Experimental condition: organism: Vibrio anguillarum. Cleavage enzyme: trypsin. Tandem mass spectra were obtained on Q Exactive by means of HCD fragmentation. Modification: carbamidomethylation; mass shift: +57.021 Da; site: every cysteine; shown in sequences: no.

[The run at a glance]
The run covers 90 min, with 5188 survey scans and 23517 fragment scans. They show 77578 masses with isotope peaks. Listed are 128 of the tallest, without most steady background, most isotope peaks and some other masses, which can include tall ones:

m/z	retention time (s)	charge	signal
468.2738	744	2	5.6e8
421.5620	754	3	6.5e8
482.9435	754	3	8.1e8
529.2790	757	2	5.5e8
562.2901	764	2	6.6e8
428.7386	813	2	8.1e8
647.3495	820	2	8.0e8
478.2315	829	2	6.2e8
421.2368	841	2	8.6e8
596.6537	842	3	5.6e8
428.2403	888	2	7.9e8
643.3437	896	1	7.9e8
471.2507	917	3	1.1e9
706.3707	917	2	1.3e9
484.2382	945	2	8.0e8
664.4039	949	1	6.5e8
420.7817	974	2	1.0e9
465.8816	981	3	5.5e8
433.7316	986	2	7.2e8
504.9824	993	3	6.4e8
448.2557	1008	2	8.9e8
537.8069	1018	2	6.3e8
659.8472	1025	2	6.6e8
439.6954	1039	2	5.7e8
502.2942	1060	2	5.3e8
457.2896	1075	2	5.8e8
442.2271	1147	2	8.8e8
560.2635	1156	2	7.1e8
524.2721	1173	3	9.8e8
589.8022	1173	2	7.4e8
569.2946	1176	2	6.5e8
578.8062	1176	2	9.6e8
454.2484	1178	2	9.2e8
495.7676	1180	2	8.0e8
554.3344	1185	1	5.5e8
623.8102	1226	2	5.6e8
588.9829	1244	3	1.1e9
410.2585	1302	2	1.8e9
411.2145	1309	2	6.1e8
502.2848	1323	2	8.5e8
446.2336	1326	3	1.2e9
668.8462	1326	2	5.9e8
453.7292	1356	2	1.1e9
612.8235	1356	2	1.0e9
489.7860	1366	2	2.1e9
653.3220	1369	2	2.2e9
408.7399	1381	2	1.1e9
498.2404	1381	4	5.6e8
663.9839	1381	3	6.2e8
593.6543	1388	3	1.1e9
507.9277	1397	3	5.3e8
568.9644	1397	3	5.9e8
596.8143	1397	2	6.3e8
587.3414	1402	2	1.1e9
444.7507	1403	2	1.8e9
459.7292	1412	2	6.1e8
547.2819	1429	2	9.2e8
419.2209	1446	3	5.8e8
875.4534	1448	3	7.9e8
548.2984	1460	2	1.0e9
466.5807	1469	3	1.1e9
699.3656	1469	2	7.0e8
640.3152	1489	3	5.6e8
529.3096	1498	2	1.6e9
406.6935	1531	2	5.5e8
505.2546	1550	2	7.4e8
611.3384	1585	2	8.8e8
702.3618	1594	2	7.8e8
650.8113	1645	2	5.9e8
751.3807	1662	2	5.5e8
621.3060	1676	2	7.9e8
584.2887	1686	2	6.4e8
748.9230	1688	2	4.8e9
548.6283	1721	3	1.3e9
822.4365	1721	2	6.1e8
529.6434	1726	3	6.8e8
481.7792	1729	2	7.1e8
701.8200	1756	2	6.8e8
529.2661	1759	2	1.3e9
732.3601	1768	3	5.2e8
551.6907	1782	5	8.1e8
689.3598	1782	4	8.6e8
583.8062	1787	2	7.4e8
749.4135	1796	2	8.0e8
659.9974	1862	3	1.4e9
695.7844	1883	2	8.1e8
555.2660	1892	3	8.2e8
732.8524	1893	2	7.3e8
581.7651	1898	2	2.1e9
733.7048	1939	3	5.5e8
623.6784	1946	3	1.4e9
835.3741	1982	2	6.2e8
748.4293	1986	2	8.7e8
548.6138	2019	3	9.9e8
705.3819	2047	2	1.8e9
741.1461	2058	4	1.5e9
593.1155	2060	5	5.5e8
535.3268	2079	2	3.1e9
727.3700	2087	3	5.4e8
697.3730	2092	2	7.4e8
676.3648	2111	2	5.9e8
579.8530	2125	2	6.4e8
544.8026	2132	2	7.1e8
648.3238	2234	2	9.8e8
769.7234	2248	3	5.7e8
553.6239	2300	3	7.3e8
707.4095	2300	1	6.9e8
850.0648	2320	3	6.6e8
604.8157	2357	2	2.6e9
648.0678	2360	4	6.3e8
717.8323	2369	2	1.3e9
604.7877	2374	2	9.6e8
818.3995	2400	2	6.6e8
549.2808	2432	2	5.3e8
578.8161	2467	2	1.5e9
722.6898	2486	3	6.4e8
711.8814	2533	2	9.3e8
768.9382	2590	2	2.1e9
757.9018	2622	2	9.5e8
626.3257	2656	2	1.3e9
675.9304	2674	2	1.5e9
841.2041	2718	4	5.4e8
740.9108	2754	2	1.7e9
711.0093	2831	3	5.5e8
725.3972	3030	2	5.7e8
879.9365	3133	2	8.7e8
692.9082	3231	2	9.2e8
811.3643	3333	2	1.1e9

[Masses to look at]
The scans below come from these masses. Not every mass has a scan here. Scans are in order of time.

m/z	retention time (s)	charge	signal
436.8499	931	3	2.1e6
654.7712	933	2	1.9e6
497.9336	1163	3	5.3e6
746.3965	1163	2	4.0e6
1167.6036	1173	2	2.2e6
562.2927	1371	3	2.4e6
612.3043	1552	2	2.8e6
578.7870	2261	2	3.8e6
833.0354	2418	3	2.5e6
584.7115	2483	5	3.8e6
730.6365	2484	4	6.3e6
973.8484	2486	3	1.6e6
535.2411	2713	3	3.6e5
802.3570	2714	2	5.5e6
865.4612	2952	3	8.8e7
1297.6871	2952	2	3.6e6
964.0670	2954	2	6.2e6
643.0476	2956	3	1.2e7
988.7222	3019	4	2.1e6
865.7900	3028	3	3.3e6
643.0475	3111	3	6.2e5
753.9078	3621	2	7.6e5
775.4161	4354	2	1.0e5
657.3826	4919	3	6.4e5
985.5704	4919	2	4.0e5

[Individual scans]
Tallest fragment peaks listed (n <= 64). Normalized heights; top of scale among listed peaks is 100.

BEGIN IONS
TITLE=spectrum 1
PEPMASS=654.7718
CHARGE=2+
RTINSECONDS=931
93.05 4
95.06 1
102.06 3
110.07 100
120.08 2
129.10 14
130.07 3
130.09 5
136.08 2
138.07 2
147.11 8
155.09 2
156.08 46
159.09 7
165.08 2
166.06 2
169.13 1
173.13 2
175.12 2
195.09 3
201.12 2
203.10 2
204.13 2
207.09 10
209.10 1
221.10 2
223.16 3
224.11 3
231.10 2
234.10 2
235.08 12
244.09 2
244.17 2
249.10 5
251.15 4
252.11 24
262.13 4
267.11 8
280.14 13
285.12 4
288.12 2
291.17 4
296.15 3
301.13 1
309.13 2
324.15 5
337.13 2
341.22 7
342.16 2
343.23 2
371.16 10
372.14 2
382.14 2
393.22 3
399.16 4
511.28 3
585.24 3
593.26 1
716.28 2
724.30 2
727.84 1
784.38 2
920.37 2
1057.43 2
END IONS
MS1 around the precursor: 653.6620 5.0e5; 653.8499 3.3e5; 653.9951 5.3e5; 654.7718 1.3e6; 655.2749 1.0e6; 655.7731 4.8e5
Ion assignments:
- 110.07: imm. H
- 156.08: y1
- 252.11: b2
- 235.08: b2-NH3
- 371.16: b3-H2O
- 267.11: y2-H2O
- 159.09: imm. W
- 285.12: y2
- 399.16: y3
- 102.06: imm. E
- 224.11: a2
- 195.09: HG internal
- 585.24: y4
- 342.16: HGF internal
- 372.14: b3-NH3
- 138.07: y1-H2O
- 120.08: imm. F
- 920.37: y7
- 724.30: b6
- 234.10: b2-H2O
- 244.09: NE internal
- 1057.43: y8
- 382.14: y3-NH3
- 716.28: y5
- 309.13: NHG internal
- 301.13: WN internal
- 593.26: b5
Top candidate: HNHGFMWNEH (prob. 99%)

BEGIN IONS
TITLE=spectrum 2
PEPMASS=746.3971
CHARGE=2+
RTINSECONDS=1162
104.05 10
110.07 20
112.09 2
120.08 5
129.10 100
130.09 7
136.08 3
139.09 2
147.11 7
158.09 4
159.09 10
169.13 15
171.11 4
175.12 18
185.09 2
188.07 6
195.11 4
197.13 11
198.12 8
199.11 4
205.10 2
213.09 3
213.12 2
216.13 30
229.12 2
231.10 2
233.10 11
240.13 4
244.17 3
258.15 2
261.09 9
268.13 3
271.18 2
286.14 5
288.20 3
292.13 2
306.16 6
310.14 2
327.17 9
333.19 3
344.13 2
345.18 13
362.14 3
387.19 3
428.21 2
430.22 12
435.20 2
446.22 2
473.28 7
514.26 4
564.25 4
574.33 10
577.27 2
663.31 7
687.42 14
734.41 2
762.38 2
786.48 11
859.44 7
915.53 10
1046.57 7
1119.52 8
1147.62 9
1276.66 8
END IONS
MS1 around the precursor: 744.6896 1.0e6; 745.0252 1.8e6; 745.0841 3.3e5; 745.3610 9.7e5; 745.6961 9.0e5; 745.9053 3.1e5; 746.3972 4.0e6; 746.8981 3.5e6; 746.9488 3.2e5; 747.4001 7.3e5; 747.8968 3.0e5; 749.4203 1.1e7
Ion assignments:
- 216.13: b2
- 175.12: y1
- 687.42: y6
- 345.18: b3
- 786.48: y7
- 915.53: y8
- 574.33: y5
- 104.05: imm. M
- 327.17: b3-H2O
- 1147.62: y10
- 198.12: b2-H2O
- 1276.66: y11
- 473.28: y4
- 1046.57: y9
- 199.11: b2-NH3
- 158.09: y1-NH3
- 362.14: ETM internal
- 288.20: y2
- 446.22: b4
- 344.13: ETM-H2O internal
- 112.09: imm. R-NH3
- 271.18: y2-NH3
- 577.27: b5
- 428.21: b4-H2O
Top candidate: SKETMEVLTGQIR (prob. 99%)

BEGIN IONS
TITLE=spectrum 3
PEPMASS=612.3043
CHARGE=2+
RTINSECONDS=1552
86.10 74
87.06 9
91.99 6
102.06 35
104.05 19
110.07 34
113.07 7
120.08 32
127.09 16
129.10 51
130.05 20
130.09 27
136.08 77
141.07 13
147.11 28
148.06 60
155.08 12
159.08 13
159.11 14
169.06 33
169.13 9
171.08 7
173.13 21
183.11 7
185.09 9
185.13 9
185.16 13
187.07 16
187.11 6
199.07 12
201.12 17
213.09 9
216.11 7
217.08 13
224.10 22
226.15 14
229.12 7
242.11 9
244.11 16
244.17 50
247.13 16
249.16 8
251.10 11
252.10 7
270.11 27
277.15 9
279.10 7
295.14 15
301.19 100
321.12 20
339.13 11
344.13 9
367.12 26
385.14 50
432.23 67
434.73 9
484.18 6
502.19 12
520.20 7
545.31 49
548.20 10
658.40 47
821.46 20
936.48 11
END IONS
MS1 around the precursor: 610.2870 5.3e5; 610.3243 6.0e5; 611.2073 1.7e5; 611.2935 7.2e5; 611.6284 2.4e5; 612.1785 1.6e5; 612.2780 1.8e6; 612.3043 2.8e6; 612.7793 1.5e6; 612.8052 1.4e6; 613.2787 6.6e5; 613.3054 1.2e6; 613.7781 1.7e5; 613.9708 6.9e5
Ion assignments:
- 301.19: y3
- 136.08: imm. Y
- 86.10: imm. L/I
- 432.23: y4
- 129.10: y1-H2O
- 244.17: y2
- 385.14: b4-H2O
- 545.31: y5
- 658.40: y6
- 102.06: a1
- 169.06: b2-H2O
- 147.11: y1
- 270.11: b3-H2O
- 130.09: y1-NH3
- 821.46: y7
- 104.05: imm. M
- 127.09: GP-CO internal
- 187.07: b2
- 226.15: y2-H2O
- 159.08: a2
- 217.08: TD internal
- 155.08: GP internal
- 199.07: TD-H2O internal
- 251.10: DY-CO internal
- 936.48: y8
- 548.20: b5-H2O
- 277.15: YL internal
- 249.16: YL-CO internal
- 279.10: DY internal
Top candidate: EGTDYLIMGPK (prob. 99%)

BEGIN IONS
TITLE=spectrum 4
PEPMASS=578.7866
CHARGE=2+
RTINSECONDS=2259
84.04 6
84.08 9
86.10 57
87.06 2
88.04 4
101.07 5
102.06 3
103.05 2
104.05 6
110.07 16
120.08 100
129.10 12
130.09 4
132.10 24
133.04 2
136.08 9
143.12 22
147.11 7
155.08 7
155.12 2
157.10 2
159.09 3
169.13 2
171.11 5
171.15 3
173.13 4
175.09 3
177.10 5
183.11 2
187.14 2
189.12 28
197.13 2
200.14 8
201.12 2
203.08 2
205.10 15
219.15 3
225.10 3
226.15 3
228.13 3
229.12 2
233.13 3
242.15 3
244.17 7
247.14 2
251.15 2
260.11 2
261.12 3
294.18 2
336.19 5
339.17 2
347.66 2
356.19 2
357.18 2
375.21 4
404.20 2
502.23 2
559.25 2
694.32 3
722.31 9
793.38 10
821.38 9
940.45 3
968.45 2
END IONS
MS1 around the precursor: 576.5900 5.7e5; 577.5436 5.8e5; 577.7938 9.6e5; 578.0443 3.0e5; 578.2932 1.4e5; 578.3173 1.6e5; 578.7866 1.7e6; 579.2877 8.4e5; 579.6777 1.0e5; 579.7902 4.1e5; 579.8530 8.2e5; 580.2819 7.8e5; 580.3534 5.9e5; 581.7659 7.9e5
Ion assignments:
- 120.08: imm. F
- 86.10: imm. L/I
- 189.12: y2
- 132.10: y1
- 205.10: FG internal
- 793.38: a7
- 722.31: b6
- 136.08: imm. Y
- 821.38: b7
- 84.04: imm. E-H2O
- 177.10: FG-CO internal
- 336.19: y3
- 171.11: y2-H2O
- 88.04: a1
- 694.32: a6
- 940.45: a8
- 219.15: VF-CO internal
- 102.06: imm. E
- 502.23: b4
- 559.25: b5
- 247.14: VF internal
- 968.45: b8
Top candidate: DRTEGYVFGL (prob. 99%)

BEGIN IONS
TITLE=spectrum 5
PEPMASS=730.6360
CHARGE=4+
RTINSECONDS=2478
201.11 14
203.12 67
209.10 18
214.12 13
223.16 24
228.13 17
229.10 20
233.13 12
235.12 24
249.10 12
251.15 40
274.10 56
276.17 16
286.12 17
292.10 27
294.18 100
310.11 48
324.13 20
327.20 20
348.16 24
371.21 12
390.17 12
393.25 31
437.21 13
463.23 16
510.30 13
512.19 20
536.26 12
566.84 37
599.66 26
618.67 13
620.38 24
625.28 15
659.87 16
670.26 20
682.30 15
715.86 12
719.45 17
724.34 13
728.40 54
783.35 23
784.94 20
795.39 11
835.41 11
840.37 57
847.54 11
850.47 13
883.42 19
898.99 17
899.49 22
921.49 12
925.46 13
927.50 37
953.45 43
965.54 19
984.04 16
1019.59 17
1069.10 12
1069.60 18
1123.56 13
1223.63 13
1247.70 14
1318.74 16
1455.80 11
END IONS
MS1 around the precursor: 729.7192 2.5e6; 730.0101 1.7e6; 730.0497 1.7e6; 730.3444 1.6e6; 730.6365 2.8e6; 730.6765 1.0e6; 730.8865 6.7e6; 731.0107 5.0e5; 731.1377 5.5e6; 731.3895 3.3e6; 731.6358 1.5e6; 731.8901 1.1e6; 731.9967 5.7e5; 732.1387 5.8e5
Ion assignments:
- 294.18: y2
- 840.37: b8
- 274.10: b3
- 728.40: y13++
- 953.45: b9
- 251.15: HL internal
- 927.50: y17++
- 566.84: y10++
- 393.25: y3
- 599.66: y16+++
- 620.38: y5
- 223.16: HL-CO internal
- 783.35: b7
- 899.49: y16++ M+1
- 229.10: PM internal
- 327.20: VNI internal
- 512.19: DMQH internal
- 670.26: b6
- 324.13: HAD internal
- 784.94: y14++
- 209.10: HA internal
- 1069.60: y20++ M+1
- 228.13: NI internal
- 719.45: y6
- 898.99: y16++
- 286.12: GPM internal
- 1019.59: y9
- 276.17: y2-H2O
- 659.87: y12++
- 984.04: y18++
- 1318.74: y12
- 1247.70: y11
- 201.11: PM-CO internal
- 1123.56: b11
- 850.47: y15++
- 214.12: VN internal
- 618.67: y17+++
- 437.21: IHAD internal
- 510.30: y9++
- 925.46: a9
- 1069.10: y20++
- 1455.80: y13
- 847.54: y7
Top candidate: SADMQHLGILGPMIHADIGDKVNIVFK (prob. 99%)

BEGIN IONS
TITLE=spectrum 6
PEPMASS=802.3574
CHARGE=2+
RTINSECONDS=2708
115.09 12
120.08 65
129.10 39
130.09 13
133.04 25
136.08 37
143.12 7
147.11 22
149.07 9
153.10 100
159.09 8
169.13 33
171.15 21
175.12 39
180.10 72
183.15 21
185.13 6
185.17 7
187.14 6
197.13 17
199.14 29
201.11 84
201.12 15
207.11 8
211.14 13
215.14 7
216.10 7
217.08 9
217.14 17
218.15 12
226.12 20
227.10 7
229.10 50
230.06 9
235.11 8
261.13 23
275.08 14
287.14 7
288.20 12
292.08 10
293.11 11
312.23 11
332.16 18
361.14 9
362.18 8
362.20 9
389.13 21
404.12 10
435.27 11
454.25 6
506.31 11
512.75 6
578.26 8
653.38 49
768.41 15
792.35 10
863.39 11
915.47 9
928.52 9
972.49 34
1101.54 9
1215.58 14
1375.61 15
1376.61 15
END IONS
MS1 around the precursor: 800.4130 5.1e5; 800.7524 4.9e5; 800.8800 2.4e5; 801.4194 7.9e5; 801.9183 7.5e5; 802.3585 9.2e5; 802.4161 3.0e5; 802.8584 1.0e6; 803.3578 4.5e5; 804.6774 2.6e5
Ion assignments:
- 201.11: a2
- 120.08: imm. F
- 229.10: b2
- 653.38: y5
- 175.12: y1
- 972.49: y8
- 133.04: imm. C(cam)
- 389.13: b3
- 768.41: y6
- 1376.61: y11 M+1
- 1375.61: y11
- 1215.58: y10
- 288.20: y2
- 506.31: y4
- 435.27: y3
- 404.12: CNE internal
- 915.47: y7
- 361.14: a3
- 1101.54: y9
Top candidate: PMCNEGFDFAFLR (prob. 99%)

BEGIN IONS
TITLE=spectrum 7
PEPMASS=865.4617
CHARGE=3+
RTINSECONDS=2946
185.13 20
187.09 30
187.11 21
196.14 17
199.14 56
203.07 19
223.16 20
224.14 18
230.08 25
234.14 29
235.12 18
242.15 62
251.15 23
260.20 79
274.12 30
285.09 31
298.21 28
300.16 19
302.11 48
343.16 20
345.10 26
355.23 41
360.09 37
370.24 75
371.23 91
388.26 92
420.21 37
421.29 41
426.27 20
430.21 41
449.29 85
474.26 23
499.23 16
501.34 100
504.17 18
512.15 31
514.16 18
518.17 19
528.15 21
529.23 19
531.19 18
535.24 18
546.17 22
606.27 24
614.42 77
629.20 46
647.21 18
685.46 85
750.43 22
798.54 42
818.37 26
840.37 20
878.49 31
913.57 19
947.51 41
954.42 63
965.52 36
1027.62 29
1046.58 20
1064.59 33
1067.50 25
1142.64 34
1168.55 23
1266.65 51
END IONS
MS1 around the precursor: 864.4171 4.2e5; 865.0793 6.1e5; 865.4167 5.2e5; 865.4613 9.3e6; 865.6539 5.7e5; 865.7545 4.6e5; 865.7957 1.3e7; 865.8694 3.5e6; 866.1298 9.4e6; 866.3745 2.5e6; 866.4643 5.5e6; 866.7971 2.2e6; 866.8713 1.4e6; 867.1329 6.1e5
Ion assignments:
- 501.34: y4
- 388.26: y3
- 371.23: y3-NH3
- 449.29: b4
- 685.46: y6
- 260.20: y2
- 614.42: y5
- 370.24: y3-H2O
- 242.15: IQ internal
- 199.14: b2
- 1266.65: b12
- 302.11: DW internal
- 798.54: y7
- 421.29: a4
- 355.23: LIQ internal
- 947.51: b9-H2O
- 430.21: PGFQ internal
- 965.52: b9
- 1142.64: y10
- 1064.59: b10
- 878.49: b8
- 274.12: DW-CO internal
- 1027.62: y9
- 298.21: LAL internal
- 345.10: DND internal
- 230.08: DN internal
- 251.15: LH internal
- 474.26: b9-H2O++
- 750.43: b7
- 187.11: SV internal
- 185.13: LA internal
- 426.27: ALIQ internal
- 223.16: LH-CO internal
- 1046.58: b10-H2O
- 343.16: NDL internal
- 913.57: y8
- 203.07: SD internal
- 300.16: DLA internal
- 531.19: DWDN internal
- 235.12: HP internal
- 504.17: SDWD internal
Top candidate: VVLHPGFQSVSDWDNDLALIQLK (prob. 99%)

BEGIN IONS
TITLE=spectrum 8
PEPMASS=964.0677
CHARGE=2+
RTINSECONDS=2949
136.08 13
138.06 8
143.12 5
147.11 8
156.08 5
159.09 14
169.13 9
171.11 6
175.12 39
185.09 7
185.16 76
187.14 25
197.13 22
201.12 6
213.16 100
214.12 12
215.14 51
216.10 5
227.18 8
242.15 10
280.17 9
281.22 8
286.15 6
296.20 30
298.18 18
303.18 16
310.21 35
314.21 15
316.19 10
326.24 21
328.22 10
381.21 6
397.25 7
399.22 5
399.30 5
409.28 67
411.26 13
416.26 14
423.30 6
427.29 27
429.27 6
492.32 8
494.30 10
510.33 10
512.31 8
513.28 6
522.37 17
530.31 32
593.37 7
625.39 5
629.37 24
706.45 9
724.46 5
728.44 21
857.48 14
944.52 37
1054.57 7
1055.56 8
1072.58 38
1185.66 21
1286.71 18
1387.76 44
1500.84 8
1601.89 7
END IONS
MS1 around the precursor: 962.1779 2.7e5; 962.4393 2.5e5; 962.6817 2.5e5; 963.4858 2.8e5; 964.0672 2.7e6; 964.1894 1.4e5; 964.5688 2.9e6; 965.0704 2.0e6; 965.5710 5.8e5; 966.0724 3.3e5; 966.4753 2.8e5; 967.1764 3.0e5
Ion assignments:
- 213.16: b2
- 185.16: a2
- 409.28: b4-H2O
- 215.14: LT internal
- 1387.76: y12
- 175.12: y1
- 1072.58: y9
- 944.52: y8
- 310.21: LTI-H2O internal
- 530.31: y4
- 296.20: VLT-H2O internal
- 427.29: b4
- 187.14: LT-CO internal
- 629.37: y5
- 197.13: LT-H2O internal
- 326.24: b3
- 1185.66: y10
- 728.44: y6
- 298.18: TIT-H2O internal
- 1286.71: y11
- 522.37: b5-H2O
- 303.18: y2
- 314.21: VLT internal
- 416.26: y3
- 857.48: y7
- 214.12: VN internal
- 242.15: LQ internal
- 328.22: LTI internal
- 316.19: TIT internal
- 1055.56: y9-NH3
- 1500.84: y13
- 1601.89: y14
- 1054.57: y9-H2O
- 429.27: LTIT internal
- 513.28: y4-NH3
- 286.15: y2-NH3
- 399.30: a4
- 724.46: b7-H2O
- 216.10: QS internal
Top candidate: LVLTITTLQSEVVNLQR (prob. 99%)

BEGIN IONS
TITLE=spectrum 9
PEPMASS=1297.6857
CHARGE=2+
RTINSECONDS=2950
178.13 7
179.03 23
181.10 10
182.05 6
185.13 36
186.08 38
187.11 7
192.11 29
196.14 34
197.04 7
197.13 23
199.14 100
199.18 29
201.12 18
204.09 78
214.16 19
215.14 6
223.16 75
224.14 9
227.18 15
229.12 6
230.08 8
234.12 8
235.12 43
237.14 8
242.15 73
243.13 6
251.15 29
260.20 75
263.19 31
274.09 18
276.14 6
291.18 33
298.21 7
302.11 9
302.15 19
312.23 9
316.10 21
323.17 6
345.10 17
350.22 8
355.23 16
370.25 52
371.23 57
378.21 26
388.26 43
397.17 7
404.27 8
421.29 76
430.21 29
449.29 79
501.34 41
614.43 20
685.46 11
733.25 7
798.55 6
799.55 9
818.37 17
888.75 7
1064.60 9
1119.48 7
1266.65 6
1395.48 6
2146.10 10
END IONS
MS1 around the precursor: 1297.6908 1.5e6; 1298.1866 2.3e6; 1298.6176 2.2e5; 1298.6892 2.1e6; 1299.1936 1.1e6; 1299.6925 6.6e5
Same neutral mass as scan 7, in a different charge state and at about the same time. The peaks in common include scan 7's b10, b12, y2, y3, y4, y5, y6 and y7.
Ion assignments:
- 199.14: b2
- 449.29: b4
- 421.29: a4
- 260.20: y2
- 371.23: y3-NH3
- 370.25: y3-H2O
- 388.26: y3
- 501.34: y4
- 430.21: PGFQ internal
- 614.43: y5
- 302.15: PGF internal
- 345.10: DND internal
- 355.23: LIQ internal
- 685.46: y6
- 2146.10: y19
- 312.23: b3
- 1064.60: b10
- 350.22: VLH internal
- 298.21: LAL internal
- 1266.65: b12
- 798.55: y7
Top candidate: VVLHPGFQSVSDWDNDLALIQLK (prob. 99%)

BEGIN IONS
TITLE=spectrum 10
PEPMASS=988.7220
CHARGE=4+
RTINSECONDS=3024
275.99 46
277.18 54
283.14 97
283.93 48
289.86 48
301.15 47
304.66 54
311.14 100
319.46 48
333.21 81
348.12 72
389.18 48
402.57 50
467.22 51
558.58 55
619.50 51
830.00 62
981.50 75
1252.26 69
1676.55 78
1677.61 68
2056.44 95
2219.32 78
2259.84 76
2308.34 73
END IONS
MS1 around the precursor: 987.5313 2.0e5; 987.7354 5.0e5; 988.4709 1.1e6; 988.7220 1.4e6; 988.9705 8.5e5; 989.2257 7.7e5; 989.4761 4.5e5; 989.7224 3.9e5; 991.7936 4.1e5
Ion assignments: nothing assigned
Top candidate: unassigned

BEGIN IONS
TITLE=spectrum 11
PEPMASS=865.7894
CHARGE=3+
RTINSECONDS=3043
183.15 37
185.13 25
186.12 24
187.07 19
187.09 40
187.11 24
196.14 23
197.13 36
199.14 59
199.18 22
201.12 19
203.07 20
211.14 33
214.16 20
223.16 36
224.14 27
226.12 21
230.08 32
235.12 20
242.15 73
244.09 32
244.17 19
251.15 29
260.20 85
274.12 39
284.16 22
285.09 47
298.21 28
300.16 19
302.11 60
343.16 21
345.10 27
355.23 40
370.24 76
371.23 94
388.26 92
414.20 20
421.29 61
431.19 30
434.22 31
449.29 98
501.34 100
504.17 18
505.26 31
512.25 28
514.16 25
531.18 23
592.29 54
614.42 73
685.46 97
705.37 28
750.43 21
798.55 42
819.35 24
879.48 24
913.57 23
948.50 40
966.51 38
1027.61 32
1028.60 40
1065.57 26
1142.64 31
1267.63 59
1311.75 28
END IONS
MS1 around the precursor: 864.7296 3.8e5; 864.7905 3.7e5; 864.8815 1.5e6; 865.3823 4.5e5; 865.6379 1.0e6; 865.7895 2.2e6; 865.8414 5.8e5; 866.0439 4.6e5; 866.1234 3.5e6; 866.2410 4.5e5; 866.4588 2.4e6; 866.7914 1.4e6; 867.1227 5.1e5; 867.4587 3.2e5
Relative to scan 7, the neutral mass is about 0.98 Da heavier. The peaks in common include that scan's y3, y4, y5, y6, y7, y8, y9 and y10. Shifted by that mass: that scan's b8 to 879.48, b9 to 966.51, b10 to 1065.57, b12 to 1267.63.
Ion assignments:
- 501.34: y4
- 449.29: b4
- 685.46: y6
- 371.23: y3-NH3
- 388.26: y3
- 260.20: y2
- 370.24: y3-H2O
- 614.42: y5
- 242.15: IQ internal
- 421.29: a4
- 302.11: DW internal
- 199.14: b2
- 1267.63: b12
- 798.55: y7
- 355.23: LIQ internal
- 948.50: b9-H2O
- 274.12: DW-CO internal
- 966.51: b9
- 223.16: LH-CO internal
- 1027.61: y9
- 230.08: DN internal
- 1142.64: y10
- 431.19: PGFQ(+0.98) internal
- 251.15: LH internal
- 298.21: LAL internal
- 345.10: DND internal
- 1065.57: b10
- 185.13: LA internal
- 187.11: SV internal
- 879.48: b8
- 531.18: DWDN internal
- 913.57: y8
- 343.16: NDL internal
- 750.43: b7
- 414.20: NDLA internal
- 214.16: IQ-CO internal
- 235.12: HP internal
- 203.07: SD internal
- 300.16: DLA internal
- 504.17: SDWD internal
Top candidate: VVLHPGFQ(+0.98)SVSDWDNDLALIQLK (prob. 99%)

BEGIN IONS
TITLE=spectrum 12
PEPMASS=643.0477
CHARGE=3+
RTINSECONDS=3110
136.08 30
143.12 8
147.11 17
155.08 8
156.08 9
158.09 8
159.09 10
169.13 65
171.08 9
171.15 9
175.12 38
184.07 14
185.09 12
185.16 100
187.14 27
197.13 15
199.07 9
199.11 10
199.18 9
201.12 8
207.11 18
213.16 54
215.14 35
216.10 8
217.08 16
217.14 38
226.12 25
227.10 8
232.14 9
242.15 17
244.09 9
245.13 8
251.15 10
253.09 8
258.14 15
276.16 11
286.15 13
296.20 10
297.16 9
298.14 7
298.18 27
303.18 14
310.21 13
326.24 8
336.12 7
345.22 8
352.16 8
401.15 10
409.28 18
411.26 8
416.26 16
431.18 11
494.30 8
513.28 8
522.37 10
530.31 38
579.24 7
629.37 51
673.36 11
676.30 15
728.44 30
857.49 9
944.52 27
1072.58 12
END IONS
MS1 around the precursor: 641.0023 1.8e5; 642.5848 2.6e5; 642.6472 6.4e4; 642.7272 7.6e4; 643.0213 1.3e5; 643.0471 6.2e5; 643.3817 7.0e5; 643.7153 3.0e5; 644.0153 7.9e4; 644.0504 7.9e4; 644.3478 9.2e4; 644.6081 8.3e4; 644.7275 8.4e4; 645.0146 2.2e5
Same neutral mass as scan 8, at another charge, but 3 min later. Recurring here: scan 8's y2, y3, y4, y5, y6, y7, y8 and y9.
Ion assignments:
- 185.16: a2
- 213.16: b2
- 629.37: y5
- 175.12: y1
- 530.31: y4
- 215.14: LT internal
- 728.44: y6
- 187.14: LT-CO internal
- 944.52: y8
- 409.28: b4-H2O
- 242.15: LQ internal
- 217.08: SE internal
- 416.26: y3
- 197.13: LT-H2O internal
- 303.18: y2
- 286.15: y2-NH3
- 1072.58: y9
- 522.37: b5-H2O
- 199.07: SE-H2O internal
- 857.49: y7
- 158.09: y1-NH3
- 216.10: QS internal
- 326.24: b3
- 513.28: y4-NH3
Top candidate: LVLTITTLQSEVVNLQR (prob. 99%)

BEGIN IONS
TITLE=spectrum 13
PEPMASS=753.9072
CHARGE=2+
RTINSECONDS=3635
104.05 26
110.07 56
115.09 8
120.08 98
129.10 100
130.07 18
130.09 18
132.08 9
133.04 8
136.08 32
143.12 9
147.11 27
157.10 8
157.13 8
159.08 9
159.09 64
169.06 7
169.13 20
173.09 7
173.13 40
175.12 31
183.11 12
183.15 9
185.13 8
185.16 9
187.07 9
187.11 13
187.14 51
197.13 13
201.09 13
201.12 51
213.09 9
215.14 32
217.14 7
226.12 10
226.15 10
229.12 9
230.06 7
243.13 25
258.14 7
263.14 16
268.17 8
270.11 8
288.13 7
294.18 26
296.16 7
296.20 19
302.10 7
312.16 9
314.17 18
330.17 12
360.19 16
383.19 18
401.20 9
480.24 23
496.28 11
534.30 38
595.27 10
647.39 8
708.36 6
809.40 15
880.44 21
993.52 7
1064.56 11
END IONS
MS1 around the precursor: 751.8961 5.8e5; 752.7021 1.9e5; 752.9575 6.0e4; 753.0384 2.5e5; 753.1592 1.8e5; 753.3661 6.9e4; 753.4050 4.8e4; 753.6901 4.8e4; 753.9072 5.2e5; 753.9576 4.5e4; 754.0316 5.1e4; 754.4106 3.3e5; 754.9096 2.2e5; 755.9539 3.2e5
Ion assignments:
- 129.10: y1-H2O
- 120.08: imm. F
- 201.12: b2
- 173.13: a2
- 147.11: y1
- 294.18: y2
- 480.24: y4
- 880.44: y8
- 296.20: b3-H2O
- 130.09: y1-NH3
- 314.17: IEA internal
- 809.40: y7
- 183.11: b2-H2O
- 330.17: SIE internal
- 1064.56: y10
- 496.28: b5-H2O
- 595.27: y5
- 312.16: SIE-H2O internal
- 302.10: DGE internal
- 993.52: y9
- 296.16: IEA-H2O internal
- 708.36: y6
Top candidate: LSIEALATLDGEFK (prob. 99%)

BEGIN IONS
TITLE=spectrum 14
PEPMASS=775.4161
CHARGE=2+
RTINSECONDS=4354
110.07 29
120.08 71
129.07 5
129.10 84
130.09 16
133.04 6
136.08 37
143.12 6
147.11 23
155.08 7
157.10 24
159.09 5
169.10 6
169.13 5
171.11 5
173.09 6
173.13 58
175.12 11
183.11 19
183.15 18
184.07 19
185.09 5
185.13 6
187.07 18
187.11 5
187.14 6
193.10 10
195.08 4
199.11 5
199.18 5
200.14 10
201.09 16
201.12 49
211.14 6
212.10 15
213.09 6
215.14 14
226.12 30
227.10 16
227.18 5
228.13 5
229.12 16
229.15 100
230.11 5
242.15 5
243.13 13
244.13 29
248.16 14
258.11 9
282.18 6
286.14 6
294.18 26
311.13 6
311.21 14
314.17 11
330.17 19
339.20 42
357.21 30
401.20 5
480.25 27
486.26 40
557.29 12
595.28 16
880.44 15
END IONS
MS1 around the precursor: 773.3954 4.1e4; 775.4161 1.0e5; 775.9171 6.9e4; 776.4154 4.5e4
Compared with scan 13, the neutral mass is about 43.02 Da heavier. Recurring here: that scan's y1, y2, y4, y5 and y8.
Ion assignments:
- 129.10: a1
- 120.08: imm. F
- 173.13: SI-CO internal
- 201.12: SI internal
- 339.20: b3-H2O
- 486.26: b4
- 357.21: b3
- 226.12: b2-H2O
- 244.13: b2
- 480.25: y4
- 294.18: y2
- 157.10: b1
- 147.11: y1
- 183.11: SI-H2O internal
- 330.17: SIE internal
- 187.07: GE internal
- 595.28: y5
- 201.09: EA internal
- 130.09: y1-NH3
- 229.12: LD internal
- 880.44: y8
- 215.14: TL internal
- 243.13: IE internal
- 557.29: b5
- 314.17: IEA internal
- 155.08: AT-H2O internal
- 286.14: LDG internal
- 185.13: AL internal
- 187.14: TL-CO internal
- 173.09: AT internal
- 401.20: SIEA internal
Top candidate: (+43.01)-LSIEALATLDGEFK (prob. 90%)

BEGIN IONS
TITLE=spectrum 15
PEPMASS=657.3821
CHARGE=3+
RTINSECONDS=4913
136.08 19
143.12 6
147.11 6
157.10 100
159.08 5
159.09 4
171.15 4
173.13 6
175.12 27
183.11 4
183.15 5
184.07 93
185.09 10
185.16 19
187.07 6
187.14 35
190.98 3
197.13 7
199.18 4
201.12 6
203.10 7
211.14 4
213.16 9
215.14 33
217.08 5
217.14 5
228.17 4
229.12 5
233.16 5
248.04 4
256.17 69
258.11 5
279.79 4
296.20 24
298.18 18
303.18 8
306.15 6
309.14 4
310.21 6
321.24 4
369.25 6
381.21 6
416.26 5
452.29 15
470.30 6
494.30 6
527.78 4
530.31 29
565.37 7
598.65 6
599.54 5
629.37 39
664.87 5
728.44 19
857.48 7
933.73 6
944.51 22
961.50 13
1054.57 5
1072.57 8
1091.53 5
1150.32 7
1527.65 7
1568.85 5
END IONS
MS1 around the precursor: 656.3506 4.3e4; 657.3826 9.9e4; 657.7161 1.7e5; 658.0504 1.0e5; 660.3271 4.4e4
Against scan 12, the neutral mass is about 43.00 Da heavier. The peaks in common include scan 12's y2, y3, y4, y5, y6, y7, y8 and y9. Moved by the same mass: scan 12's b2 to 256.17, b3 to 369.25.
Ion assignments:
- 157.10: b1
- 256.17: b2
- 629.37: y5
- 187.14: LT-CO internal
- 215.14: LT internal
- 530.31: y4
- 175.12: y1
- 944.51: y8
- 185.16: VL-CO internal
- 728.44: y6
- 452.29: b4-H2O
- 185.09: TT-H2O internal
- 213.16: VL internal
- 1072.57: y9
- 303.18: y2
- 203.10: TT internal
- 565.37: b5-H2O
- 197.13: LT-H2O internal
- 857.48: y7
- 369.25: b3
- 201.12: EV-CO internal
- 470.30: b4
- 416.26: y3
- 1054.57: y9-H2O
- 229.12: EV internal
- 217.08: SE internal
- 527.78: y9-H2O++
- 228.17: a2
Top candidate: (+43.01)-LVLTITTLQSEVVNLQR (prob. 90%)

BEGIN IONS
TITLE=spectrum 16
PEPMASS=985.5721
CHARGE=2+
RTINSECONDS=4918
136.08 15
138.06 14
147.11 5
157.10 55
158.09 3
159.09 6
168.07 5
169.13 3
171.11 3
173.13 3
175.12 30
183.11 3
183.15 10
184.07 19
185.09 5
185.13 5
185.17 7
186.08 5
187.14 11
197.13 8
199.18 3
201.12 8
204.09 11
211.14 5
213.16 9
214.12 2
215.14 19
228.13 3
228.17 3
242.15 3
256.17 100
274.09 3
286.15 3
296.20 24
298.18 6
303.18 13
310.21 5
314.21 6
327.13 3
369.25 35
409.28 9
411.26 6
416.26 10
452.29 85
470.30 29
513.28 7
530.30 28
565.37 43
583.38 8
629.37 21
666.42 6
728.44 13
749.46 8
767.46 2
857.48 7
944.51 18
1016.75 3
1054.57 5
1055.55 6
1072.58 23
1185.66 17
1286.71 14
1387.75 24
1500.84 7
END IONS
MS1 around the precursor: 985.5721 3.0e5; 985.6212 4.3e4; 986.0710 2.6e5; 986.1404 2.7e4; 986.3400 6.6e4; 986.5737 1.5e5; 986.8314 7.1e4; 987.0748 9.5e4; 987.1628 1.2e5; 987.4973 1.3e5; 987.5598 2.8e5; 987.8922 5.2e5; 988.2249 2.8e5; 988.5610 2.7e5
Same neutral mass as scan 15, in a different charge state and at about the same time. The peaks in common include that scan's y2, y3, y4, y5, y6, y7, y8 and y9.
Ion assignments:
- 256.17: b2
- 452.29: b4-H2O
- 157.10: b1
- 565.37: b5-H2O
- 369.25: b3
- 175.12: y1
- 470.30: b4
- 530.30: y4
- 296.20: VLT-H2O internal
- 1387.75: y12
- 1072.58: y9
- 629.37: y5
- 215.14: LT internal
- 944.51: y8
- 1185.66: y10
- 1286.71: y11
- 728.44: y6
- 303.18: y2
- 187.14: LT-CO internal
- 416.26: y3
- 213.16: VL internal
- 197.13: LT-H2O internal
- 583.38: b5
- 185.17: VL-CO internal
- 1500.84: y13
- 513.28: y4-NH3
- 857.48: y7
- 314.21: VLT internal
- 1055.55: y9-NH3
- 666.42: b6-H2O
- 1054.57: y9-H2O
- 228.17: a2
- 286.15: y2-NH3
- 228.13: NL internal
- 242.15: LQ internal
- 158.09: y1-NH3
- 767.46: b7-H2O
- 214.12: VN internal
Top candidate: (+43.01)-LVLTITTLQSEVVNLQR (prob. 90%)

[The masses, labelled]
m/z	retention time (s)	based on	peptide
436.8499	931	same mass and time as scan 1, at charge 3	HNHGFMWNEH
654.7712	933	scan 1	HNHGFMWNEH
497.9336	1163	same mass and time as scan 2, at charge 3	SKETMEVLTGQIR
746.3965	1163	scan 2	SKETMEVLTGQIR
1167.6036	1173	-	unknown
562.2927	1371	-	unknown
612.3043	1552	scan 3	EGTDYLIMGPK
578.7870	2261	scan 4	DRTEGYVFGL
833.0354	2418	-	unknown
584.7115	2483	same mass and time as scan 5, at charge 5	SADMQHLGILGPMIHADIGDKVNIVFK
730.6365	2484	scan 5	SADMQHLGILGPMIHADIGDKVNIVFK
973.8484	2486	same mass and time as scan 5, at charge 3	SADMQHLGILGPMIHADIGDKVNIVFK
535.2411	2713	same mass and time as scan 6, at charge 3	PMCNEGFDFAFLR
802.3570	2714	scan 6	PMCNEGFDFAFLR
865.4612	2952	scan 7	VVLHPGFQSVSDWDNDLALIQLK
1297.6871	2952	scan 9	VVLHPGFQSVSDWDNDLALIQLK
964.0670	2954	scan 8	LVLTITTLQSEVVNLQR
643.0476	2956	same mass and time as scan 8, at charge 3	LVLTITTLQSEVVNLQR
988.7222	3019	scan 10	unknown
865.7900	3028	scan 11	VVLHPGFQ(+0.98)SVSDWDNDLALIQLK
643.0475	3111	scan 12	LVLTITTLQSEVVNLQR
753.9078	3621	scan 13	LSIEALATLDGEFK
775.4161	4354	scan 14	(+43.01)-LSIEALATLDGEFK
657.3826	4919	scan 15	(+43.01)-LVLTITTLQSEVVNLQR
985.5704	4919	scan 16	(+43.01)-LVLTITTLQSEVVNLQR